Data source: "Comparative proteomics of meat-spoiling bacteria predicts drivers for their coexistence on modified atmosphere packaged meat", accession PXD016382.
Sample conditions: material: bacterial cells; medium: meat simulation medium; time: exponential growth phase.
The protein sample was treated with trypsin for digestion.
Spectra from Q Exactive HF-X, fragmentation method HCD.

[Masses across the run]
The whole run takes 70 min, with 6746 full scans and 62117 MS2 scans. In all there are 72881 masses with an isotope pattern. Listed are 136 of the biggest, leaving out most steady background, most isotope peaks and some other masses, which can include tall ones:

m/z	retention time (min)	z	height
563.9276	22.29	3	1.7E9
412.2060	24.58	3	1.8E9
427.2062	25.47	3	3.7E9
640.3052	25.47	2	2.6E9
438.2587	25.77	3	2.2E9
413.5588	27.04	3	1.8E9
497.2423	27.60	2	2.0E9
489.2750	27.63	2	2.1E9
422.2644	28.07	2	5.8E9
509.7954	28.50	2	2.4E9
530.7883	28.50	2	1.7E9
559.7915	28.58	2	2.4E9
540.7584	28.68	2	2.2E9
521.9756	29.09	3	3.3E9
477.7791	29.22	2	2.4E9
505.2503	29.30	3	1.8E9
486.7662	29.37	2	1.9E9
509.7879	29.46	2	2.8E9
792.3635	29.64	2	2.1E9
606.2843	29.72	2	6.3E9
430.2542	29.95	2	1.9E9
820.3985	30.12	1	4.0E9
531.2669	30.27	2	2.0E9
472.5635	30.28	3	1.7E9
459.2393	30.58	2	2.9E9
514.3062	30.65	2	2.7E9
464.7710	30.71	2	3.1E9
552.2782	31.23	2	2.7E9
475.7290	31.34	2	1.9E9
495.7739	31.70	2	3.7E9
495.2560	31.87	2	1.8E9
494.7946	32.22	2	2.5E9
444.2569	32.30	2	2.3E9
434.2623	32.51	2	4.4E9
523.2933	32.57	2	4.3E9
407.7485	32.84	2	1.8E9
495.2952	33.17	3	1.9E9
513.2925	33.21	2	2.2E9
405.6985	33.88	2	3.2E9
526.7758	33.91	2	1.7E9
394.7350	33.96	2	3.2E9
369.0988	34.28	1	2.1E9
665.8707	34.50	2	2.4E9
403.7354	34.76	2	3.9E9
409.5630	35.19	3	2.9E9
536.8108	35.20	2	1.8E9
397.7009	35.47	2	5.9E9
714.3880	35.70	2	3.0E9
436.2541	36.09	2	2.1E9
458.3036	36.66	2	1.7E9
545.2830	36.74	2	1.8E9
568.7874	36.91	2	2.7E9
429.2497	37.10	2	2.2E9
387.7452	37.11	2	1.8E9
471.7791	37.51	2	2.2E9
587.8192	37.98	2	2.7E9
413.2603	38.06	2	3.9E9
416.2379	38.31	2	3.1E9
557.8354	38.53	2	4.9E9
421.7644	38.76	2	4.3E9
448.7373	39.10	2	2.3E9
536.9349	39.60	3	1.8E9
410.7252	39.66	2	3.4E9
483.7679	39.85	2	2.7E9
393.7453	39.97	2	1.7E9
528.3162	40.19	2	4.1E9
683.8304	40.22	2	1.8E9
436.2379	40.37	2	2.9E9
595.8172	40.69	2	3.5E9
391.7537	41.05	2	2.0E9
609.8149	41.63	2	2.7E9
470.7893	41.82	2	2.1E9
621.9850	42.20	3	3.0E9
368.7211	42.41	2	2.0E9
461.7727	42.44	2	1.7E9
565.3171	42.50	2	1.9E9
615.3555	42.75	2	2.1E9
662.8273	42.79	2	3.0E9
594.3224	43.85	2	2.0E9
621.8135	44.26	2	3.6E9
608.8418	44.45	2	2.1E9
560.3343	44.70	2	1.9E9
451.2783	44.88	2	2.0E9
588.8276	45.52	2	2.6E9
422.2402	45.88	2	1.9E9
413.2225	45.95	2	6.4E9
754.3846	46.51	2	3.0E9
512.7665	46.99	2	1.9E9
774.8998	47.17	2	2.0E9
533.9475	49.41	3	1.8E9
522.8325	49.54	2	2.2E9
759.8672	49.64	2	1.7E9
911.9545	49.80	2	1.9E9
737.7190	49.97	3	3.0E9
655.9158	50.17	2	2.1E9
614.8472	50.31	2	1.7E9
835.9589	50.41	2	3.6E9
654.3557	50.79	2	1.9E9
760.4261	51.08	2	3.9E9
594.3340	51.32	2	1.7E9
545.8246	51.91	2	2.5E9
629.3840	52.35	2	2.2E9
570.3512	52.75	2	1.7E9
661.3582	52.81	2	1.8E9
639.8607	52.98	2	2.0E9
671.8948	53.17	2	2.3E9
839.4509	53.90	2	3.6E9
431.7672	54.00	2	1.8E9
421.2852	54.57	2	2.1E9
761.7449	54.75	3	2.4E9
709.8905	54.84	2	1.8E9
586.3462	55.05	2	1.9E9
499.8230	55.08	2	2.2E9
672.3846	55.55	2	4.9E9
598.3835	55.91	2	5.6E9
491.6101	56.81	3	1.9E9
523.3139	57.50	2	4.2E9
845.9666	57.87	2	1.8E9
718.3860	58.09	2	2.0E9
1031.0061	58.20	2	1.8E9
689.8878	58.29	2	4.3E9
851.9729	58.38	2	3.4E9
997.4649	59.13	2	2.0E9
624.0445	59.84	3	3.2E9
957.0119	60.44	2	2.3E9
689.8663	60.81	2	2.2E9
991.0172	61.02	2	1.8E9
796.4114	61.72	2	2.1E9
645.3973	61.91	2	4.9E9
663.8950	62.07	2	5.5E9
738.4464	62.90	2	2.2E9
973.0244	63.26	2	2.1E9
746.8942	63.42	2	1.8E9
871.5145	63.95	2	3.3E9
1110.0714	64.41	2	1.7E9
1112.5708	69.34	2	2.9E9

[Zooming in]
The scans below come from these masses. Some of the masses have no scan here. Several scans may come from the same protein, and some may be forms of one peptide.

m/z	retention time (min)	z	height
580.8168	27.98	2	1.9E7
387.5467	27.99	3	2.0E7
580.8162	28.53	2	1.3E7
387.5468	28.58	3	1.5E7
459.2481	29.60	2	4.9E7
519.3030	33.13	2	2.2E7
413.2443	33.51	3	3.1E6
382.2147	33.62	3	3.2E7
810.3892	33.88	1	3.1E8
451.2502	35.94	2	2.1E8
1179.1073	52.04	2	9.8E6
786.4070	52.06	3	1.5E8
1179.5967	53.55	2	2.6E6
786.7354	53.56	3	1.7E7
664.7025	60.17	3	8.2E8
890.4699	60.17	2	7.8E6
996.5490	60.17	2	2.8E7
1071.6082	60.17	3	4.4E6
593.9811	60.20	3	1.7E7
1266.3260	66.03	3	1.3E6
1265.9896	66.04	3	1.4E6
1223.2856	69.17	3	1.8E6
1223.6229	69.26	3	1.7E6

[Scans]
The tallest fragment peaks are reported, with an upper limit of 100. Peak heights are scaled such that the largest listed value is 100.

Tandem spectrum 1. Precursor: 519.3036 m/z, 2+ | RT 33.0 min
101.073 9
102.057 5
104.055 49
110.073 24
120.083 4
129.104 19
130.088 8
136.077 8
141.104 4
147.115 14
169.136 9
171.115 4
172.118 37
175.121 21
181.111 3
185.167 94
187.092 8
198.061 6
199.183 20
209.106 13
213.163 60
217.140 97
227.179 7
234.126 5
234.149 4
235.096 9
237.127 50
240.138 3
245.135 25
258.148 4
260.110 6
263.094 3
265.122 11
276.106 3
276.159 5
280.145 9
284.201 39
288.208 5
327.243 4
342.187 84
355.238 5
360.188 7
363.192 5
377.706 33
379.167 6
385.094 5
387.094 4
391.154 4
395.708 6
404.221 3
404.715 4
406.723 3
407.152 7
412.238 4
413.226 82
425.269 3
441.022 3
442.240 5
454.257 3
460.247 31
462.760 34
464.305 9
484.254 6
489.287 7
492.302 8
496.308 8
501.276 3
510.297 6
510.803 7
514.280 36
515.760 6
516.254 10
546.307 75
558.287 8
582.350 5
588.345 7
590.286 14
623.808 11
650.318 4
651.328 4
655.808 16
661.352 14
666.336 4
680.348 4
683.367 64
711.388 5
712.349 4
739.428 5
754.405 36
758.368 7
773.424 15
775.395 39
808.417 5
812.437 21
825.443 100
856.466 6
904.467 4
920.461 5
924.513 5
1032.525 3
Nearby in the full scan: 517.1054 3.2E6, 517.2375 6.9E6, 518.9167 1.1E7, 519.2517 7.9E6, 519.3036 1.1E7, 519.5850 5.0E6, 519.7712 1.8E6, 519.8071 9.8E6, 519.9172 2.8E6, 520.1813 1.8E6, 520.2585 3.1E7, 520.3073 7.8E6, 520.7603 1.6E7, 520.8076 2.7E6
Interpretation: LVAAHGNSLR - very high
Protein: 2,3-bisphosphoglycerate-dependent phosphoglycerate mutase (gpmA, A0A2R8A334)
Fragment assignments: 110.07 is immonium H, 171.12 is internal VA, 175.12 is y1, 181.11 is internal AH-CO, 185.17 is a2, 209.11 is internal AH, 213.16 is b2, 280.15 is internal AAH, 284.20 is b3, 288.21 is y2, 327.24 is a4, 342.19 is y6++, 355.24 is b4, 377.71 is y7++, 404.22 is y8-H2O++, 404.72 is y8-NH3++, 413.23 is y8++, 462.76 is y9++, 464.31 is a5, 489.29 is y4, 492.30 is b5, 510.30 is p-H2O++, 510.80 is p-H2O++ isotope, 546.31 is y5, 666.34 is y6-NH3, 683.37 is y6, 754.41 is y7, 808.42 is y8-NH3, 825.44 is y8, 924.51 is y9

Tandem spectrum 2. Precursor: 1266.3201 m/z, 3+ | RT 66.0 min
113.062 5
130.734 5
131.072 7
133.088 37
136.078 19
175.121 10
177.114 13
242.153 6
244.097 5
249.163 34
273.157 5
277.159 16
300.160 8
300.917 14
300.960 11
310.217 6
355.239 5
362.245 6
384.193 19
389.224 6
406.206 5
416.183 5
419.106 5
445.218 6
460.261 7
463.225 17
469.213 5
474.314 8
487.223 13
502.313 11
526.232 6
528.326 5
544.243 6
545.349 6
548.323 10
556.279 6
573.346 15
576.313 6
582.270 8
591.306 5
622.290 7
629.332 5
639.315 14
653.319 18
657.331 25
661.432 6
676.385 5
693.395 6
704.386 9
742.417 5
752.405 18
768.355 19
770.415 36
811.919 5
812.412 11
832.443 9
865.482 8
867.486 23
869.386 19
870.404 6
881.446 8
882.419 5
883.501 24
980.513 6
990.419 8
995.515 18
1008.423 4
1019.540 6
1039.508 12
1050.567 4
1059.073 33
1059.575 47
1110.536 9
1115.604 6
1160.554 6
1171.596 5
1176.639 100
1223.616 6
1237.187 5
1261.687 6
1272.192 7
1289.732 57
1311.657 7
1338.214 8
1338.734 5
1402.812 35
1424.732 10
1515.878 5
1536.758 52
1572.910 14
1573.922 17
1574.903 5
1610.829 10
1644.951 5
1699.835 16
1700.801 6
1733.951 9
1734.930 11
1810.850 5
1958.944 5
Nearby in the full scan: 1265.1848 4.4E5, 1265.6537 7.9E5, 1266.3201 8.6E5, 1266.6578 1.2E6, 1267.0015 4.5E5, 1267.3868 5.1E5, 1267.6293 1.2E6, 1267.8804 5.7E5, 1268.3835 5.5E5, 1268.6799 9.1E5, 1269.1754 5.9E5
Interpretation: YIEGISDDDIMALEIPTGQPLVYELNEDLSVSKK as its M+2 isotope - low; else YIEGISDDDIMALEIPTGQ(+0.98)PLVYELNEDLSVSKK as its M+1 isotope - very low
A deamidated peptide is hard to tell from a heavier isotope of the unmodified one.
Protein: 2,3-bisphosphoglycerate-dependent phosphoglycerate mutase (gpmA, A0A2R8A334)
Fragment assignments (top candidate): 136.08 is immonium Y, 249.16 is a2, 277.16 is b2, 362.25 is y3, 406.21 is b3, 445.22 is b4-H2O, 463.23 is b4, 576.31 is b5, 661.43 is y6, 867.49 is y15++, 990.42 is b9-H2O, 1008.42 is b9, 1019.54 is y9, 1050.57 is y19-NH3++, 1059.07 is y19++, 1059.58 is y19++ isotope, 1115.60 is y20++, 1171.60 is y21-NH3++, 1261.69 is y11, 1272.19 is y23++, 1424.73 is y12, 1733.95 is y15

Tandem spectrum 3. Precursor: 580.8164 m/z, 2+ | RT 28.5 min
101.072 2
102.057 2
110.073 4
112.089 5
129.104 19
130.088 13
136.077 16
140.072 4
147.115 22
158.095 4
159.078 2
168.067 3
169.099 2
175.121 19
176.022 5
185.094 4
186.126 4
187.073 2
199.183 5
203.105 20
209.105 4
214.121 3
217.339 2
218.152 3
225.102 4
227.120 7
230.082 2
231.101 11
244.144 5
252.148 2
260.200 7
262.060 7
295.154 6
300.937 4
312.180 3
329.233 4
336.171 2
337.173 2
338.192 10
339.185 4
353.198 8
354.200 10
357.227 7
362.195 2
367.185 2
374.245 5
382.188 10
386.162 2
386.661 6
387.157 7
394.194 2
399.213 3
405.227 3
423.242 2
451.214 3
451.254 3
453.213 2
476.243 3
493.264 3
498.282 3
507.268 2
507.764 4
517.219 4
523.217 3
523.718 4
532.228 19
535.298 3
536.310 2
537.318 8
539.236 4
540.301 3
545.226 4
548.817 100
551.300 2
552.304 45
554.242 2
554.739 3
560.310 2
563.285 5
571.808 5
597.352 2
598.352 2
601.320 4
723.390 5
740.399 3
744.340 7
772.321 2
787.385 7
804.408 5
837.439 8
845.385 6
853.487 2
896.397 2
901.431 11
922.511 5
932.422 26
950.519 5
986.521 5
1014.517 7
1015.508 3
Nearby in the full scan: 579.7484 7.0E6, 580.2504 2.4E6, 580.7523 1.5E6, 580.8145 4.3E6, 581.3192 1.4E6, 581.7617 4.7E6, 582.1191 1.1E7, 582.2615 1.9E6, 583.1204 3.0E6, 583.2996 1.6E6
Interpretation: SRIPM(+15.99)GENLK - very high
Protein: 2,3-bisphosphoglycerate-dependent phosphoglycerate mutase (gpmA, A0A2R8A334)
Fragment assignments: 102.06 is immonium E, 112.09 is immonium R-NH3, 129.10 is y1-H2O, 130.09 is y1-NH3, 147.12 is y1, 227.12 is b2-NH3, 244.14 is b2, 260.20 is y2, 329.23 is a3, 357.23 is b3, 374.25 is y3, 394.19 is b7++, 451.21 is b8++, 507.76 is b9++, 537.32 is b5-CH4SO, 548.82 is p-CH4SO++, 560.31 is y5, 571.81 is p-H2O++, 601.32 is b5, 723.39 is b7-CH4SO, 740.40 is y7-CH4SO, 787.39 is b7, 804.41 is y7, 853.49 is y8-CH4SO, 901.43 is b8, 950.52 is b9-CH4SO, 986.52 is a9, 1014.52 is b9
Likely interfering peptide: TESTYQDYR, charge 2, m/z 581.76; its peaks: 175.12 is y1, 231.10 is b2, 453.21 is y3, 744.34 is y5, 845.39 is y6, 932.42 is y7

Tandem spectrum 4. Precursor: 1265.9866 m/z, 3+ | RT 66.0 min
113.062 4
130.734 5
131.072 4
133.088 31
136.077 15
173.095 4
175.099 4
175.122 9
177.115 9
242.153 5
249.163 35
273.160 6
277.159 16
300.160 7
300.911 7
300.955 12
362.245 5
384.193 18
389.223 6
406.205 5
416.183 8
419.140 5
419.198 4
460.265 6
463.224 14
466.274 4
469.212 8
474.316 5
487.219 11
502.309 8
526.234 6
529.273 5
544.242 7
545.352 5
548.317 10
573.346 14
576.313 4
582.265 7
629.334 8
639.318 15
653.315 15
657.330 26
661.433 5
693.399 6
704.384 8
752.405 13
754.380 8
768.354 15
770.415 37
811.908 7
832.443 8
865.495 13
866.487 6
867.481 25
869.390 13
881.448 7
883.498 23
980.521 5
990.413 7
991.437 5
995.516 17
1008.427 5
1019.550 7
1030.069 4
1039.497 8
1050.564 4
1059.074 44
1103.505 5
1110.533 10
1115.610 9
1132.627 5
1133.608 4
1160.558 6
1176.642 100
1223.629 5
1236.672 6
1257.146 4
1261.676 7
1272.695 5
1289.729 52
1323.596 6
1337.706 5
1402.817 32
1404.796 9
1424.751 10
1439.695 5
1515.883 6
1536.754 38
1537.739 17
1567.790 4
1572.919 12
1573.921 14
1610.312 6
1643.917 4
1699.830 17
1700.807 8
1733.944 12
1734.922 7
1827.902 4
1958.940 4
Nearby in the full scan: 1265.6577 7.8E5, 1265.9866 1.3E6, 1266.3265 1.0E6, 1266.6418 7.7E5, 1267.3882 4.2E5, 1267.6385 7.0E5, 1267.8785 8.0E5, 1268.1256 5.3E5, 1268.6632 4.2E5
Interpretation: YIEGISDDDIMALEIPTGQPLVYELNEDLSVSKK as its M+1 isotope - high
Protein: 2,3-bisphosphoglycerate-dependent phosphoglycerate mutase (gpmA, A0A2R8A334)
Fragment assignments: 136.08 is immonium Y, 249.16 is a2, 277.16 is b2, 300.16 is internal IEG, 362.25 is y3, 384.19 is internal PTGQ, 406.21 is b3, 463.22 is b4, 548.32 is a5, 576.31 is b5, 661.43 is y6, 867.48 is y15++, 990.41 is b9-H2O, 1008.43 is b9, 1019.55 is y9, 1050.56 is y19-NH3++, 1059.07 is y19++, 1103.51 is b10-H2O, 1115.61 is y20++, 1132.63 is y10, 1236.67 is y22++, 1261.68 is y11, 1323.60 is b12, 1337.71 is y24++, 1424.75 is y12, 1610.31 is y29++, 1733.94 is y15

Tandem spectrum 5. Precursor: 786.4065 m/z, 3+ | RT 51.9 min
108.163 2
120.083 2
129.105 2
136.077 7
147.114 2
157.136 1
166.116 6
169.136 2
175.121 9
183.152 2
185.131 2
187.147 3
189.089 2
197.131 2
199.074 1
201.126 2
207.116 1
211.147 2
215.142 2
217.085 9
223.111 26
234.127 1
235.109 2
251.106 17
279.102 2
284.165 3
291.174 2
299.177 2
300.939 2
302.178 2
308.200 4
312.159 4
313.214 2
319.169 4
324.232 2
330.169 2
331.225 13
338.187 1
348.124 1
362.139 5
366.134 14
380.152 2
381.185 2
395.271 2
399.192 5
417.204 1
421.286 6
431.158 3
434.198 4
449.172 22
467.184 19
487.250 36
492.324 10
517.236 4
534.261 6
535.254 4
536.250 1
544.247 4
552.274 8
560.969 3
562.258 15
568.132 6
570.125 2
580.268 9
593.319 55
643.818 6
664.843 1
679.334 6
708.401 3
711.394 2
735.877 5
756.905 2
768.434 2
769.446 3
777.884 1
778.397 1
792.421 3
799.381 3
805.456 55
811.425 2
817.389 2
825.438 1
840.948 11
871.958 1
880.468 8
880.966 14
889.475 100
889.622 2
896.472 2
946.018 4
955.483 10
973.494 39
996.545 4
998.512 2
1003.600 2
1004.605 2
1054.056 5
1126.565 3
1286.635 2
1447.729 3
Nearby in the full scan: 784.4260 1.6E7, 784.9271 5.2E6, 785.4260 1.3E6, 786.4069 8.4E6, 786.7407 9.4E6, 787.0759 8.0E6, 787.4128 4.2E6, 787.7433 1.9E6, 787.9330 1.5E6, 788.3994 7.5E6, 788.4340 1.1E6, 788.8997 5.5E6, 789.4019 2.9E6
Interpretation: SYDTLPPLLAPTDPGSATNDRR - very high
Protein: 2,3-bisphosphoglycerate-dependent phosphoglycerate mutase (gpmA, A0A2R8A334)
Fragment assignments: 136.08 is immonium Y, 166.12 is y2++, 175.12 is y1, 183.15 is internal LP-CO, 187.15 is internal TL-CO, 189.09 is internal DT-CO, 197.13 is internal TL-H2O, 199.07 is internal DT-H2O, 211.15 is internal LP, 215.14 is internal TL, 217.09 is internal DT, 223.11 is a2, 251.11 is b2, 279.10 is internal YD, 308.20 is internal LPP, 312.16 is internal DTL-H2O, 313.21 is y2-H2O, 324.23 is internal PLL, 330.17 is internal DTL, 331.23 is y2, 348.12 is b3-H2O, 362.14 is internal YDT-H2O, 366.13 is b3, 380.15 is internal YDT, 395.27 is internal PLLA, 421.29 is internal LPPL, 449.17 is b4-H2O, 467.18 is b4, 487.25 is y9++, 492.32 is internal PPLLA, 536.25 is y10-NH3++, 552.27 is a5, 562.26 is b5-H2O, 580.27 is b5, 643.82 is y12++, 679.33 is y13++, 735.88 is y14++, 792.42 is y15++, 840.95 is y16++, 880.47 is y17-H2O++, 880.97 is y17-NH3++, 889.48 is y17++, 946.02 is y18++, 955.48 is y9-H2O, 973.49 is y9, 996.55 is y19++, 1054.06 is y20++, 1286.64 is y12
Likely interfering peptide: IANFETANPLYYR, charge 2, m/z 786.41; its peaks: 185.13 is b2, 299.18 is b3, 338.19 is y2, 711.39 is y5, 825.44 is y6, 896.47 is y7, 1126.57 is y9

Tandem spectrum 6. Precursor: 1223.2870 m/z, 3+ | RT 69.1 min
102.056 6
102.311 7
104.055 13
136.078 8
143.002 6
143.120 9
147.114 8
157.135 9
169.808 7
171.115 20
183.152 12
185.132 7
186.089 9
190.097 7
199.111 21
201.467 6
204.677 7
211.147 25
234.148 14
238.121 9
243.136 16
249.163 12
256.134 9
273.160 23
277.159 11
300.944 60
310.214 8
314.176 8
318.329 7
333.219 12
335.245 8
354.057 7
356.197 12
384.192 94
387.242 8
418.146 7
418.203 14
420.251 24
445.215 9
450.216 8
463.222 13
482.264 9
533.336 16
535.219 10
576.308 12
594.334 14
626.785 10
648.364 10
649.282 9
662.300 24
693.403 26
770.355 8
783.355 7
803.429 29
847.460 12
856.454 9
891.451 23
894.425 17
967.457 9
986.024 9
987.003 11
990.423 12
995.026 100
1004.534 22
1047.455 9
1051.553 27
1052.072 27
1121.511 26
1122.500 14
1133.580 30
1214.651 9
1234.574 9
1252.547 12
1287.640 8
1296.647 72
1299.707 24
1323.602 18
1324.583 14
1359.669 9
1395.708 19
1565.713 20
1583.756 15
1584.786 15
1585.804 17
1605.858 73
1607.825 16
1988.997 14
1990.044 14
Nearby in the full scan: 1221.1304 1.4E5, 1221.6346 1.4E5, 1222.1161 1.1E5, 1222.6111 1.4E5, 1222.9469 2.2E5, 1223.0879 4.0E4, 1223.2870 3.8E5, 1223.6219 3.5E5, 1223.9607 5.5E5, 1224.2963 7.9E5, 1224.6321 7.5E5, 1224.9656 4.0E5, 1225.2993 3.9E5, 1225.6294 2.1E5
Interpretation: YIEGISDDDIMALEIPTGQPLVYELNEDLSVSK as its M+1 isotope - very high
Protein: 2,3-bisphosphoglycerate-dependent phosphoglycerate mutase (gpmA, A0A2R8A334)
Fragment assignments: 102.06 is immonium E, 104.06 is immonium M, 136.08 is immonium Y, 143.12 is internal GI-CO, 147.11 is y1, 157.14 is internal AL-CO, 171.12 is internal GI, 183.15 is internal IP-CO, 185.13 is internal AL, 186.09 is internal GQ, 199.11 is internal PT, 211.15 is internal IP, 234.15 is y2, 238.12 is internal PTG-H2O, 243.14 is internal IE, 249.16 is a2, 256.13 is internal PTG, 277.16 is b2, 310.21 is internal PLV, 314.18 is internal ALE, 333.22 is y3, 384.19 is internal PTGQ, 420.25 is y4, 445.22 is b4-H2O, 463.22 is b4, 533.34 is y5, 576.31 is b5, 594.33 is internal PTGQPL, 648.36 is y6, 803.43 is y14++, 891.45 is y8, 986.02 is y18-H2O++, 990.42 is b9-H2O, 995.03 is y18++, 1004.53 is y9, 1051.55 is y19++, 1121.51 is b10, 1133.58 is y10, 1252.55 is b11, 1296.65 is y11, 1323.60 is b12, 1395.71 is y12, 1565.71 is b14, 1605.86 is y14

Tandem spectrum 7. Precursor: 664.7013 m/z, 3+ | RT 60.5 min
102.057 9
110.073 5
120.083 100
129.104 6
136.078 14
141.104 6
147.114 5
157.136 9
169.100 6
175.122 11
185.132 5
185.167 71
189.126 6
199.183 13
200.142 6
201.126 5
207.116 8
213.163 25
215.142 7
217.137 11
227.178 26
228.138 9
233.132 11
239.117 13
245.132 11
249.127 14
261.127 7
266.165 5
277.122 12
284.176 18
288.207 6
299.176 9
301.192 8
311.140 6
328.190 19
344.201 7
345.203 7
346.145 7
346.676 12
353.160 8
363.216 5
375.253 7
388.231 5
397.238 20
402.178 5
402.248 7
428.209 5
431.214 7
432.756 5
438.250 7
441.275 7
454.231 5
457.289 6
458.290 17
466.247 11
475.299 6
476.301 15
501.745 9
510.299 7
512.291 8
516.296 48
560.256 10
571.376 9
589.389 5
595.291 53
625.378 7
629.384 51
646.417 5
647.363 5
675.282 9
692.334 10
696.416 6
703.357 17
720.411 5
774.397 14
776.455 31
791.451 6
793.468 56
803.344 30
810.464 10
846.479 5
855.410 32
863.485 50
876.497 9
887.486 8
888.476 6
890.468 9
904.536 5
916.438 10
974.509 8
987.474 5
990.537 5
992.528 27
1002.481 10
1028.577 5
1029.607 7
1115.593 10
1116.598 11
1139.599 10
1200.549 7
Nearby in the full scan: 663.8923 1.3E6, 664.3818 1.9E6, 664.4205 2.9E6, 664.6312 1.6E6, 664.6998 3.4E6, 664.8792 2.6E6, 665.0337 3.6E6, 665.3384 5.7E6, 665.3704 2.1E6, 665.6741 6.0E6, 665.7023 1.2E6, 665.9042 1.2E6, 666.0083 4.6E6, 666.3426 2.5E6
Interpretation: VIPFWEDQIAPAILDHK - very high
Protein: 2,3-bisphosphoglycerate-dependent phosphoglycerate mutase (gpmA, A0A2R8A334)
Fragment assignments: 102.06 is immonium E, 110.07 is immonium H, 120.08 is immonium F, 129.10 is y1-H2O, 147.11 is y1, 185.17 is a2, 213.16 is b2, 266.17 is y2-H2O, 284.18 is y2, 388.23 is y7-H2O++, 397.24 is y7++, 431.21 is internal PFW, 432.76 is y8++, 457.29 is b4, 510.30 is internal PAILD, 512.29 is y4, 560.26 is internal PFWE, 625.38 is y5, 647.36 is internal PAILDH, 675.28 is internal PFWED, 696.42 is y6, 793.47 is y7, 803.34 is internal PFWEDQ, 890.47 is y15++
Likely interfering peptide: THNLEPYFESFINNLR, charge 3, m/z 665.34; its peaks: 175.12 is y1, 239.12 is b2, 288.21 is y2, 353.16 is b3, 402.25 is y3, 466.25 is b4, 516.30 is y4, 595.29 is b5, 629.38 is y5, 776.46 is y6, 855.41 is b7, 863.49 is y7, 992.53 is y8, 1002.48 is b8, 1139.60 is y9

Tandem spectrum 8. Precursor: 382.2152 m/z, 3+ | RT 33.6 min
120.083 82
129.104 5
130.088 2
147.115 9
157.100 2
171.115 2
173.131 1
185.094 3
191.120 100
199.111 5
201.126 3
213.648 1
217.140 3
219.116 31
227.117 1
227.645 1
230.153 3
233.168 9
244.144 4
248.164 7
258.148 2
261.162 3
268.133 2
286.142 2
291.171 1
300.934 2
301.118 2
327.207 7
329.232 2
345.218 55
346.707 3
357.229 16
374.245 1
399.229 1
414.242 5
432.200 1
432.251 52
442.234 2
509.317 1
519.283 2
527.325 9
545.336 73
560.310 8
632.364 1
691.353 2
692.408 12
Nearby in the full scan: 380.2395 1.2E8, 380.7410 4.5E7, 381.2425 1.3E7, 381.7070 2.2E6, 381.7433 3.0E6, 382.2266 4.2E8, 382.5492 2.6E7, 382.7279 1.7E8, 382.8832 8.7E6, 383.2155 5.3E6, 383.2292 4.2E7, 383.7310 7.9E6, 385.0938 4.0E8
Relative to scan 3, this peptide measures about 15.99 Da lighter. Shared peaks include scan 3's b2, b3, y1, y3 and y5.
Interpretation: SRIPMGENLK - high
Protein: 2,3-bisphosphoglycerate-dependent phosphoglycerate mutase (gpmA, A0A2R8A334)
Fragment assignments: 129.10 is y1-H2O, 130.09 is y1-NH3, 147.12 is y1, 227.12 is b2-NH3, 227.65 is b4++, 244.14 is b2, 329.23 is a3, 357.23 is b3, 374.25 is y3, 560.31 is y5, 691.35 is y6
Likely interfering peptide: AFISPTK, charge 2, m/z 382.23; its peaks: 219.12 is b2, 248.16 is y2, 345.22 is y3, 432.25 is y4, 545.34 is y5, 692.41 is y6

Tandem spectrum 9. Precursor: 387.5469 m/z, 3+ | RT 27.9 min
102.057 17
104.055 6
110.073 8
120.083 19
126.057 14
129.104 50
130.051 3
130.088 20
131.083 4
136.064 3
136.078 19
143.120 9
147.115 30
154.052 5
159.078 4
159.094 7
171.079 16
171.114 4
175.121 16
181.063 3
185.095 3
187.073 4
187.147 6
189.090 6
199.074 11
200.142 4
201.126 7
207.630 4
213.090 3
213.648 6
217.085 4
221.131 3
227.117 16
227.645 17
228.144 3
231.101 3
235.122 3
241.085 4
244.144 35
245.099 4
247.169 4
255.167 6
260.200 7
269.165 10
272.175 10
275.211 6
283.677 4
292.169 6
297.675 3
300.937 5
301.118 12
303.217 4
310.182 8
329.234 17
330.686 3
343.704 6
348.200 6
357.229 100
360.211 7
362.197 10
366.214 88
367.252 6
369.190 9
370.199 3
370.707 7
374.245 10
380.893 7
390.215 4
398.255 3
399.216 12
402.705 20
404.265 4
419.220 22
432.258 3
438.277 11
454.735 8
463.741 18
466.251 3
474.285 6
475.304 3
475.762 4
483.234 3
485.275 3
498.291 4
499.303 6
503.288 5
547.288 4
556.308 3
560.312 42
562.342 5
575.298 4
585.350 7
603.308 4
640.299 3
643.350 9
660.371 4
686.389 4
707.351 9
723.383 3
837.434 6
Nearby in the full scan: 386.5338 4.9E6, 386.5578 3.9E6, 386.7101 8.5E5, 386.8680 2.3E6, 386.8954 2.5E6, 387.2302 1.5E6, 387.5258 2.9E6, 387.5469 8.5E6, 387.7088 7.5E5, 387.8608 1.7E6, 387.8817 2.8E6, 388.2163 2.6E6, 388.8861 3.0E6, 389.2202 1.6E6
The same neutral mass as scan 3, in a different charge state. Shared peaks include scan 3's b2, b3, y1, y2, y3 and y5.
Interpretation: SRIPM(+15.99)GENLK - very high
Protein: 2,3-bisphosphoglycerate-dependent phosphoglycerate mutase (gpmA, A0A2R8A334)
Fragment assignments: 102.06 is immonium E, 104.06 is immonium M, 129.10 is y1-H2O, 130.09 is y1-NH3, 147.12 is y1, 227.12 is b2-NH3, 227.65 is b4++, 244.14 is b2, 260.20 is y2, 301.12 is internal GEN, 329.23 is a3, 357.23 is b3, 366.21 is p-CH4SO+++, 367.25 is internal RIP, 370.71 is y7-CH4SO++, 374.25 is y3, 402.71 is y7++, 485.28 is y4-H2O, 503.29 is y4, 560.31 is y5, 643.35 is y6-CH4SO, 707.35 is y6, 723.38 is b7-CH4SO, 837.43 is b8-CH4SO

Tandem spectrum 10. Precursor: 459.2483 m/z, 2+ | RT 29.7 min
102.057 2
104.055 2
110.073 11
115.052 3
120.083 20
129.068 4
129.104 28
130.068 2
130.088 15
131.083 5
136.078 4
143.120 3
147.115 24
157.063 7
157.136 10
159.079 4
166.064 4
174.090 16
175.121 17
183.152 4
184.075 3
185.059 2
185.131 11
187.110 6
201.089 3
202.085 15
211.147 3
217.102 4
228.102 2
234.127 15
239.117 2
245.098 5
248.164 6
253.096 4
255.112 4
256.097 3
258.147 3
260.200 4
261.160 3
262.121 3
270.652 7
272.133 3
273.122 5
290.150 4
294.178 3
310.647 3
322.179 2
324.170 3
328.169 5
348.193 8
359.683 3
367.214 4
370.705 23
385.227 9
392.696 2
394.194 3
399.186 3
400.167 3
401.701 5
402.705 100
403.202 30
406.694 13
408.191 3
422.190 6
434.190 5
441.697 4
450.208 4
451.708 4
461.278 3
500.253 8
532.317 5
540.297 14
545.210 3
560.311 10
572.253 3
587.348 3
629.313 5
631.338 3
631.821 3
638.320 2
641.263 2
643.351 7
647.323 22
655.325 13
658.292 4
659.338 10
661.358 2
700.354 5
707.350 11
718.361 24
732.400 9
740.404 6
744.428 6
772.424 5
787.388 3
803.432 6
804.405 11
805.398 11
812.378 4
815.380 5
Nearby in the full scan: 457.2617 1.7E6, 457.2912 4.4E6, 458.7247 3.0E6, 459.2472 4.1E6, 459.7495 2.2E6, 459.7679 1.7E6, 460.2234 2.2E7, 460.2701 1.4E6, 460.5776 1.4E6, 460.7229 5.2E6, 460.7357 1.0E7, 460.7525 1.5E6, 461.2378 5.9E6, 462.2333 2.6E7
Against scan 3, the neutral mass is about 243.14 Da lighter. Shared peaks include scan 3's y1, y2, y5 and y7. Moved by the same mass: scan 3's b8 to 658.29 (b6 here).
Interpretation: IPM(+15.99)GENLK - very high
Protein: 2,3-bisphosphoglycerate-dependent phosphoglycerate mutase (gpmA, A0A2R8A334)
Fragment assignments: 102.06 is immonium E, 104.06 is immonium M, 129.10 is y1-H2O, 130.09 is y1-NH3, 147.12 is y1, 183.15 is a2, 211.15 is b2, 260.20 is y2, 370.71 is y7-CH4SO++, 394.19 is y7-NH3++, 402.71 is y7++, 545.21 is internal PM(+15.99)GEN, 560.31 is y5, 641.26 is b6-NH3, 643.35 is y6-CH4SO, 658.29 is b6, 707.35 is y6, 740.40 is y7-CH4SO, 804.41 is y7

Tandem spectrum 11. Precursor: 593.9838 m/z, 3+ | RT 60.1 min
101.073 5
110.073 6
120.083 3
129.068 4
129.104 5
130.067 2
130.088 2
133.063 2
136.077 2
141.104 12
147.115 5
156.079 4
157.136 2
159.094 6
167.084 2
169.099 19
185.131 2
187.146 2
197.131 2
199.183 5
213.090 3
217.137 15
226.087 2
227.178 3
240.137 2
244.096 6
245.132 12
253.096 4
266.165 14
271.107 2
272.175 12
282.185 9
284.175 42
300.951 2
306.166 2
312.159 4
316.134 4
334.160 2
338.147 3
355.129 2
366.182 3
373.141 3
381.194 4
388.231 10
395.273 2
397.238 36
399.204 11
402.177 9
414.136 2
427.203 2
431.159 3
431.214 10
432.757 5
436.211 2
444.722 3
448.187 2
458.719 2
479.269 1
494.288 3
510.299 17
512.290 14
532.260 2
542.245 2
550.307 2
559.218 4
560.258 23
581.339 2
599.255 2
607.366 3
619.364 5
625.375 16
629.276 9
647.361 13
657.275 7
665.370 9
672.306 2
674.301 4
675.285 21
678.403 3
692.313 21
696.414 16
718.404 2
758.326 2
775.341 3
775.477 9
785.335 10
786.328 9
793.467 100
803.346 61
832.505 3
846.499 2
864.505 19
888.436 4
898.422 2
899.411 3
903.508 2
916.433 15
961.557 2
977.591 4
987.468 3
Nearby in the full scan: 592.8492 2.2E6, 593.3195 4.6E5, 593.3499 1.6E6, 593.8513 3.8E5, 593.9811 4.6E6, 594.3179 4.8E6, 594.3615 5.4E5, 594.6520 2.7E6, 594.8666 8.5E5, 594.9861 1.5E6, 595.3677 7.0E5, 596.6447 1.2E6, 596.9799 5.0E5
Compared with scan 7, the neutral mass is about 212.15 Da lighter. The two peak together, so the shorter may have broken off the longer in the ion source. Recurring here: scan 7's y1, y2, y4, y5, y6, y7, y7++ and y8++. Shifted by that mass: that scan's b4 to 245.13 (b2 here).
Interpretation: PFWEDQIAPAILDHK - very high
Protein: 2,3-bisphosphoglycerate-dependent phosphoglycerate mutase (gpmA, A0A2R8A334)
Fragment assignments: 101.07 is immonium Q, 110.07 is immonium H, 120.08 is immonium F, 129.10 is y1-H2O, 130.09 is y1-NH3, 141.10 is internal AP-CO, 147.12 is y1, 157.14 is internal IA-CO, 159.09 is immonium W, 169.10 is internal AP, 185.13 is internal IA, 199.18 is internal IL-CO, 217.14 is a2, 227.18 is internal IL, 240.14 is internal APA, 244.10 is internal DQ, 245.13 is b2, 253.10 is internal DH, 266.17 is y2-H2O, 282.19 is internal IAP, 284.18 is y2, 306.17 is internal FW-CO, 316.13 is internal WE, 334.16 is internal FW, 355.13 is internal EDQ-H2O, 366.18 is internal LDH, 373.14 is internal EDQ, 381.19 is y3-H2O, 388.23 is y7-H2O++, 395.27 is internal PAIL, 397.24 is y7++, 399.20 is y3, 431.16 is internal WED, 431.21 is b3, 432.76 is y8++, 479.27 is internal ILDH, 510.30 is internal PAILD, 512.29 is y4, 532.26 is a4, 542.25 is b4-H2O, 559.22 is internal WEDQ, 560.26 is b4, 607.37 is y5-H2O, 625.38 is y5, 647.36 is internal PAILDH, 657.28 is b5-H2O, 675.29 is b5, 678.40 is y6-H2O, 696.41 is y6, 785.34 is b6-H2O, 793.47 is y7, 803.35 is b6, 846.50 is y8-H2O, 864.51 is y8, 888.44 is a7, 898.42 is b7-H2O, 899.41 is b7-NH3, 916.43 is b7, 977.59 is y9, 987.47 is b8

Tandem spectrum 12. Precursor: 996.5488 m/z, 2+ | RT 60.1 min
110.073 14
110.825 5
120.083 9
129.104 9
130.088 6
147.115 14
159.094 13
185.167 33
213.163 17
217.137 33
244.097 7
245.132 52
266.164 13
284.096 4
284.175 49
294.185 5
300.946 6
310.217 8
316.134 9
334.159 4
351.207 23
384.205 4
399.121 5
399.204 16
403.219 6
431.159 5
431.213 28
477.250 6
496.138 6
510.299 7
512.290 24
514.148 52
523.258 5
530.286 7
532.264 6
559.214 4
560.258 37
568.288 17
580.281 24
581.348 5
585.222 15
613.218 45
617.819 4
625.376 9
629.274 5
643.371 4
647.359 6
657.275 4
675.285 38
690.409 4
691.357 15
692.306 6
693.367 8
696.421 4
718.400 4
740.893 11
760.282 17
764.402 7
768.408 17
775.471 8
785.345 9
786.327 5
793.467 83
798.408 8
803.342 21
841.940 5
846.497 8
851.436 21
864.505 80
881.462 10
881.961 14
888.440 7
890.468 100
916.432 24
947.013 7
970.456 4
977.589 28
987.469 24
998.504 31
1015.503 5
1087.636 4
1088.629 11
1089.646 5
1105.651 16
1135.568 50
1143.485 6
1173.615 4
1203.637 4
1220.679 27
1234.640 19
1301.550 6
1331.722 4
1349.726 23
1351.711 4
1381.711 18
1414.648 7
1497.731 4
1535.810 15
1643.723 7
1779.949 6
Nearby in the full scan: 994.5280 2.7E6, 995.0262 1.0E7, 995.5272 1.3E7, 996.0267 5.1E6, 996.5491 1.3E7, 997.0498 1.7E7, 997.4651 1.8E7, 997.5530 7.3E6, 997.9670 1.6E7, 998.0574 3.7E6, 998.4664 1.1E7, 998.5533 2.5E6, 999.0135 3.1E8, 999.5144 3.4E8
Same neutral mass as scan 7, in a different charge state and at about the same time. Shared peaks include that scan's b2, y1, y2, y4, y5, y7 and y15++.
Interpretation: VIPFWEDQIAPAILDHK - very high
Protein: 2,3-bisphosphoglycerate-dependent phosphoglycerate mutase (gpmA, A0A2R8A334)
Fragment assignments: 110.07 is immonium H, 120.08 is immonium F, 129.10 is y1-H2O, 130.09 is y1-NH3, 147.12 is y1, 159.09 is immonium W, 185.17 is a2, 213.16 is b2, 217.14 is internal PF-CO, 244.10 is internal DQ, 245.13 is internal PF, 266.16 is y2-H2O, 284.18 is y2, 310.22 is b3, 316.13 is internal WE, 334.16 is internal FW, 399.20 is y3, 431.16 is internal WED, 431.21 is internal PFW, 510.30 is internal PAILD, 512.29 is y4, 560.26 is internal PFWE, 625.38 is y5, 643.37 is b5, 647.36 is internal PAILDH, 675.29 is internal PFWED, 768.41 is y13++, 793.47 is y7, 803.34 is internal PFWEDQ, 841.94 is y14++, 846.50 is y8-H2O, 864.51 is y8, 881.46 is y15-H2O++, 881.96 is y15-NH3++, 890.47 is y15++, 947.01 is y16++, 977.59 is y9, 1015.50 is b8, 1087.64 is y10-H2O, 1088.63 is y10-NH3, 1105.65 is y10, 1220.68 is y11, 1331.72 is y12-H2O, 1349.73 is y12, 1535.81 is y13

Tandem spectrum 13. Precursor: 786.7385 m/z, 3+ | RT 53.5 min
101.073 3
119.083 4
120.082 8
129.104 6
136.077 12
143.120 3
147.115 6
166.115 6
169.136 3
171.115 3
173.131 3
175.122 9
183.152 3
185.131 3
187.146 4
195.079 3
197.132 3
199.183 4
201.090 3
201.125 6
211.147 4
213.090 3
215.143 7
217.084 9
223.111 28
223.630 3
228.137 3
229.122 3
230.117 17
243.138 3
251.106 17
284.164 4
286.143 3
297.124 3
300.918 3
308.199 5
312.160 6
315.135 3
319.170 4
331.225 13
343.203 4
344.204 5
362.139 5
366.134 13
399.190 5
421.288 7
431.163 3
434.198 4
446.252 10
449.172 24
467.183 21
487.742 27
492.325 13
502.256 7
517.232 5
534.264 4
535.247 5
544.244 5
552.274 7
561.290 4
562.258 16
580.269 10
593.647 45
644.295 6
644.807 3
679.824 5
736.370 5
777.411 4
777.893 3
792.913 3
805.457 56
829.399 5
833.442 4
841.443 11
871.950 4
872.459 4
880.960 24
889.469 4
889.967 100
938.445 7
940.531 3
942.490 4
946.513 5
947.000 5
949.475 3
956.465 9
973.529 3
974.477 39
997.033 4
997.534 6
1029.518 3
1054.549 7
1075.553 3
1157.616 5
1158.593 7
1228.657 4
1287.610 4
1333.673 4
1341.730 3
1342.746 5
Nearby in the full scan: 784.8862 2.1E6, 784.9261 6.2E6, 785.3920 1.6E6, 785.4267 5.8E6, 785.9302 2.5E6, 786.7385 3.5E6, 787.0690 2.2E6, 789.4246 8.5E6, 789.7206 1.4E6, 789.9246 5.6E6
Against scan 5, this peptide measures about 1.00 Da heavier. Shared peaks include scan 5's b2, b3, b4, b5, y1, y2 and y2++. Moved by the same mass, divided by the ion's charge: scan 5's y9 to 974.48, y9++ to 487.74, y12 to 1287.61, y13++ to 679.82, y14++ to 736.37.
Interpretation: SYDTLPPLLAPTDPGSATN(+0.98)DRR - very high
Protein: 2,3-bisphosphoglycerate-dependent phosphoglycerate mutase (gpmA, A0A2R8A334)
Fragment assignments: 136.08 is immonium Y, 166.12 is y2++, 175.12 is y1, 183.15 is internal LP-CO, 185.13 is internal LA, 187.15 is internal TL-CO, 197.13 is internal TL-H2O, 211.15 is internal LP, 213.09 is internal DP, 215.14 is internal TL, 217.08 is internal DT, 223.11 is a2, 223.63 is y3++, 251.11 is b2, 308.20 is internal LPP, 331.23 is y2, 366.13 is b3, 421.29 is internal LPPL, 446.25 is y3, 449.17 is b4-H2O, 467.18 is b4, 487.74 is y9++, 492.33 is internal PPLLA, 552.27 is a5, 562.26 is b5-H2O, 580.27 is b5, 679.82 is y13++, 736.37 is y14++, 792.91 is y15++, 841.44 is y16++, 880.96 is y17-H2O++, 889.97 is y17++, 946.51 is y18++, 956.47 is y9-H2O, 974.48 is y9, 997.03 is y19++, 997.53 is y19++ isotope, 1054.55 is y20++, 1287.61 is y12

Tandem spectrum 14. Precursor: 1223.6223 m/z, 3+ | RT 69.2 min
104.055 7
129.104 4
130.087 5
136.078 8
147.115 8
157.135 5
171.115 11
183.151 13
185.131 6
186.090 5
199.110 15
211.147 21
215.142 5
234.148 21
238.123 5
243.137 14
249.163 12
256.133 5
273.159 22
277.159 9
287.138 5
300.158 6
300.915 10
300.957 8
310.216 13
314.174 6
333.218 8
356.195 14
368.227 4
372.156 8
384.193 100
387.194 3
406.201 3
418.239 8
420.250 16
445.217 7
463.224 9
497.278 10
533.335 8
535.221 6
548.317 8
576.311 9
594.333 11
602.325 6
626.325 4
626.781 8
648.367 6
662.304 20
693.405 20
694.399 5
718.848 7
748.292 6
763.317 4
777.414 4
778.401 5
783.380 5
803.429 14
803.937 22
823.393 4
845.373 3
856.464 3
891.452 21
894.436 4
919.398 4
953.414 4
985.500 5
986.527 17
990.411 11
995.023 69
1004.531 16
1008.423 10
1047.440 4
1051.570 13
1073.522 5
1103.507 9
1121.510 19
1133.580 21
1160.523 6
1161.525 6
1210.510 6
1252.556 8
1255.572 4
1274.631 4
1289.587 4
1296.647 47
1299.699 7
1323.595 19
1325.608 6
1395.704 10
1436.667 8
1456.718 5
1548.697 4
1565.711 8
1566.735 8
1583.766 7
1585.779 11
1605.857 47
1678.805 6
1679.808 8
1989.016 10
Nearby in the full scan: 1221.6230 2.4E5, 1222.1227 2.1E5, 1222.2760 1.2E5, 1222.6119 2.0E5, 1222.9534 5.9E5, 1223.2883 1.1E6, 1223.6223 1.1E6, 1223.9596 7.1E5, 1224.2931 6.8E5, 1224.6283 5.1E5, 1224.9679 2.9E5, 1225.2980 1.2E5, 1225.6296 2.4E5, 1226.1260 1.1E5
Interpretation: YIEGISDDDIMALEIPTGQPLVYELNEDLSVSK as its M+2 isotope - very high
Protein: 2,3-bisphosphoglycerate-dependent phosphoglycerate mutase (gpmA, A0A2R8A334)
Fragment assignments: 104.06 is immonium M, 129.10 is y1-H2O, 130.09 is y1-NH3, 136.08 is immonium Y, 147.12 is y1, 157.14 is internal AL-CO, 171.12 is internal GI, 183.15 is internal IP-CO, 185.13 is internal AL, 186.09 is internal GQ, 199.11 is internal PT, 211.15 is internal IP, 215.14 is internal IE-CO, 234.15 is y2, 238.12 is internal PTG-H2O, 243.14 is internal IE, 249.16 is a2, 256.13 is internal PTG, 277.16 is b2, 287.14 is internal TGQ, 300.16 is internal IEG, 310.22 is internal PLV, 314.17 is internal ALE, 333.22 is y3, 384.19 is internal PTGQ, 387.19 is internal EGIS, 406.20 is b3, 420.25 is y4, 445.22 is b4-H2O, 463.22 is b4, 533.34 is y5, 548.32 is a5, 576.31 is b5, 594.33 is internal PTGQPL, 602.33 is internal PLVYE, 648.37 is y6, 777.41 is y7, 803.43 is y14++, 803.94 is y14++ isotope, 891.45 is y8, 986.53 is y9-H2O, 990.41 is b9-H2O, 995.02 is y18++, 1004.53 is y9, 1008.42 is b9, 1051.57 is y19++, 1103.51 is b10-H2O, 1121.51 is b10, 1133.58 is y10, 1252.56 is b11, 1296.65 is y11, 1323.60 is b12, 1395.70 is y12, 1436.67 is b13, 1565.71 is b14, 1605.86 is y14, 1678.81 is b15, 1679.81 is b15 isotope, 1989.02 is y18

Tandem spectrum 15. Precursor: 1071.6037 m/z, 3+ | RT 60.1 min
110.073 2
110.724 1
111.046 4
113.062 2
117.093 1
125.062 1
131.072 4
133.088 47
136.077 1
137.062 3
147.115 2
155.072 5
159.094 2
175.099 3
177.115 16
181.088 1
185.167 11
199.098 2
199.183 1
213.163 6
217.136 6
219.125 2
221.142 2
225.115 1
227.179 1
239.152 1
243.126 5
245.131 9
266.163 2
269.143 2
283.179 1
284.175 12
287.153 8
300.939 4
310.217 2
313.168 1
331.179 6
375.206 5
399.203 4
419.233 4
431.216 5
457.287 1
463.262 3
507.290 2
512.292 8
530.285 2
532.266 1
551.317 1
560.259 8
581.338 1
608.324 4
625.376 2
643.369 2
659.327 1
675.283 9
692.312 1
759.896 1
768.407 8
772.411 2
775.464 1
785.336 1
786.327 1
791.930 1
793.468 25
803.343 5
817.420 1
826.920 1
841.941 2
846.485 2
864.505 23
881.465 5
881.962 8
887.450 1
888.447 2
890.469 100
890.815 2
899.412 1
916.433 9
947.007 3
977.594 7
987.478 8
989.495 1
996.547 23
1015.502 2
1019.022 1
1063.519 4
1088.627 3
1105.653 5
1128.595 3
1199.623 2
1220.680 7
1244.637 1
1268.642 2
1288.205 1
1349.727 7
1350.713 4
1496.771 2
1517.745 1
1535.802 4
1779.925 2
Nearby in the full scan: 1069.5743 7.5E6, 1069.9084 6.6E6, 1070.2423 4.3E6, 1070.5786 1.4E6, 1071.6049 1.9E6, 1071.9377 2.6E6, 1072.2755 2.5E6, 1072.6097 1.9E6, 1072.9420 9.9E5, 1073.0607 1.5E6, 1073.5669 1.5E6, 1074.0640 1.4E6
Interpretation: VIPFWEDQIAPAILDHKTVLVAAHGNSLR as its M+2 isotope - low; else VIPFWEDQIAPAILDHKTVLVAAHGN(+0.98)SLR as its M+1 isotope - very low
A deamidated peptide is hard to tell from a heavier isotope of the unmodified one.
Protein: 2,3-bisphosphoglycerate-dependent phosphoglycerate mutase (gpmA, A0A2R8A334), if the peptide is right
Fragment assignments (top candidate): 110.07 is immonium H, 159.09 is immonium W, 185.17 is a2, 213.16 is b2, 310.22 is b3, 457.29 is b4, 643.37 is b5, 772.41 is b6, 887.45 is b7, 888.45 is b7 isotope, 1015.50 is b8, 1128.60 is b9, 1199.62 is b10, 1220.68 is y12-NH3

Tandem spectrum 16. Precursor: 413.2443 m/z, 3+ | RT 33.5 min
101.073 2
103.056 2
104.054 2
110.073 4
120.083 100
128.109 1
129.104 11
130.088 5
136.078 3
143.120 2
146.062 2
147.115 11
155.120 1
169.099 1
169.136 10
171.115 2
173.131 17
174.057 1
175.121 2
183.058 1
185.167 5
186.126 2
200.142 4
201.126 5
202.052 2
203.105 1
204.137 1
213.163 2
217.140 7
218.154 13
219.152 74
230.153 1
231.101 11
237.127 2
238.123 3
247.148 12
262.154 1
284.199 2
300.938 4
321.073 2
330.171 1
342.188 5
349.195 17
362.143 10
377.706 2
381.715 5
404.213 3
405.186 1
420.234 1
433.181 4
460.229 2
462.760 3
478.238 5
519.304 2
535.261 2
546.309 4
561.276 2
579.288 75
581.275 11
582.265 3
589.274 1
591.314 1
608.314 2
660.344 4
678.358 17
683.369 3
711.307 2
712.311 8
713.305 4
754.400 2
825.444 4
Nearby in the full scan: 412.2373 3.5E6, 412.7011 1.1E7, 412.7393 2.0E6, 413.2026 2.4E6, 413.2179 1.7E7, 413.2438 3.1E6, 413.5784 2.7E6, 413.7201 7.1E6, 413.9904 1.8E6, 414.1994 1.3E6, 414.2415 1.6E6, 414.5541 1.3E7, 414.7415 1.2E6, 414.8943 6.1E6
Relative to scan 1, the neutral mass is about 200.12 Da heavier. Recurring here: scan 1's y1, y5, y6, y6++, y7, y7++, y8 and y9++.
Interpretation: TVLVAAHGNSLR - high
Protein: 2,3-bisphosphoglycerate-dependent phosphoglycerate mutase (gpmA, A0A2R8A334)
Fragment assignments: 110.07 is immonium H, 173.13 is a2, 175.12 is y1, 201.13 is b2, 342.19 is y6++, 377.71 is y7++, 462.76 is y9++, 519.30 is y10++, 546.31 is y5, 683.37 is y6, 754.40 is y7, 825.44 is y8
Likely interfering peptide: FVTEMAK, charge 2, m/z 413.22; its peaks: 147.12 is y1, 218.15 is y2, 247.15 is b2, 349.20 is y3, 478.24 is y4, 579.29 is y5, 678.36 is y6

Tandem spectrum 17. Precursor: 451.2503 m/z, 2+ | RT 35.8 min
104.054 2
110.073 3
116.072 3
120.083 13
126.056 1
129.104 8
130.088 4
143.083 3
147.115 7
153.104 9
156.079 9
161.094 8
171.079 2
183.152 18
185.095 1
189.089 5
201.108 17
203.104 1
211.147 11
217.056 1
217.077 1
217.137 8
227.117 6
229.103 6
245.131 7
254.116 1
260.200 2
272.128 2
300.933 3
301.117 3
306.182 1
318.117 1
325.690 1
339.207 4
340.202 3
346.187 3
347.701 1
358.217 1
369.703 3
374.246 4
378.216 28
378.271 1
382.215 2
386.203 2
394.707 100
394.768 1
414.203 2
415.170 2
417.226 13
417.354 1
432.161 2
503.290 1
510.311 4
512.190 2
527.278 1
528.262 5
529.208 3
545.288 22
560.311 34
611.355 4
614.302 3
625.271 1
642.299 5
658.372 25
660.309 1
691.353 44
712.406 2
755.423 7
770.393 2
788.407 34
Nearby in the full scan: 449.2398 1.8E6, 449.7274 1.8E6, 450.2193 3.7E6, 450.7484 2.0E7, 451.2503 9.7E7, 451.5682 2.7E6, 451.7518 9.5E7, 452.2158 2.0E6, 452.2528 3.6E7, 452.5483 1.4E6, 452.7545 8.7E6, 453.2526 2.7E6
Relative to scan 10, this peptide measures about 16.00 Da lighter. Shared peaks include that scan's b2, y1, y2 and y5. Shifted by that mass, divided by the ion's charge: scan 10's b6 to 642.30, y6 to 691.35, y7 to 788.41, y7++ to 394.71.
Interpretation: IPMGENLK - very high
Protein: 2,3-bisphosphoglycerate-dependent phosphoglycerate mutase (gpmA, A0A2R8A334)
Fragment assignments: 104.05 is immonium M, 129.10 is y1-H2O, 130.09 is y1-NH3, 147.12 is y1, 183.15 is a2, 201.11 is internal PM-CO, 211.15 is b2, 229.10 is internal PM, 260.20 is y2, 301.12 is internal GEN, 318.12 is internal MGE, 374.25 is y3, 394.71 is y7++, 414.20 is internal GENL, 415.17 is internal PMGE, 432.16 is internal MGEN, 503.29 is y4, 560.31 is y5, 614.30 is a6, 625.27 is b6-NH3, 642.30 is b6, 691.35 is y6, 770.39 is y7-H2O, 788.41 is y7

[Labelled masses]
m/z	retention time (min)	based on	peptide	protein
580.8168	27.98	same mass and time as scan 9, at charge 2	SRIPM(+15.99)GENLK	gpmA
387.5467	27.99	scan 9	SRIPM(+15.99)GENLK	gpmA
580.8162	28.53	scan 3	SRIPM(+15.99)GENLK	gpmA
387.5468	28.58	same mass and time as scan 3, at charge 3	SRIPM(+15.99)GENLK	gpmA
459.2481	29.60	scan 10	IPM(+15.99)GENLK	gpmA
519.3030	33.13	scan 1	LVAAHGNSLR	gpmA
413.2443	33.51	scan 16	TVLVAAHGNSLR	gpmA
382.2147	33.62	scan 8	SRIPMGENLK	gpmA
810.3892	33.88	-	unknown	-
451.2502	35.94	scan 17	IPMGENLK	gpmA
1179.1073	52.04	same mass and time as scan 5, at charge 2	SYDTLPPLLAPTDPGSATNDRR	gpmA
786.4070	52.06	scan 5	SYDTLPPLLAPTDPGSATNDRR	gpmA
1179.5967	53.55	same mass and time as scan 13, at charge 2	SYDTLPPLLAPTDPGSATN(+0.98)DRR	gpmA
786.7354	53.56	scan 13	SYDTLPPLLAPTDPGSATN(+0.98)DRR	gpmA
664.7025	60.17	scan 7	VIPFWEDQIAPAILDHK	gpmA
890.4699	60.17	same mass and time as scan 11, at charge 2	PFWEDQIAPAILDHK	gpmA
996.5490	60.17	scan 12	VIPFWEDQIAPAILDHK	gpmA
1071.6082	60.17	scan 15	VIPFWEDQIAPAILDHKTVLVAAHGNSLR as its M+2 isotope (only a guess)	gpmA, if the peptide is right
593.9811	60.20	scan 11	PFWEDQIAPAILDHK	gpmA
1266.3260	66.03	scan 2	YIEGISDDDIMALEIPTGQPLVYELNEDLSVSKK as its M+2 isotope (uncertain)	gpmA
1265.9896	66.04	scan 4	YIEGISDDDIMALEIPTGQPLVYELNEDLSVSKK as its M+1 isotope	gpmA
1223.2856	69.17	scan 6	YIEGISDDDIMALEIPTGQPLVYELNEDLSVSK as its M+1 isotope	gpmA
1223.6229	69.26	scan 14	YIEGISDDDIMALEIPTGQPLVYELNEDLSVSK as its M+2 isotope	gpmA

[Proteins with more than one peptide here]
- Scans 1, 2, 3, 4, 5, 6, 7, 8, 9, 10, 11, 12, 13, 14, 16 and 17: 9 peptides of 2,3-bisphosphoglycerate-dependent phosphoglycerate mutase (gpmA, A0A2R8A334). These scans cover residues 115-136, 143-152, 158-186 and 191-224 of its 227 residues. Scan 15 may belong here too.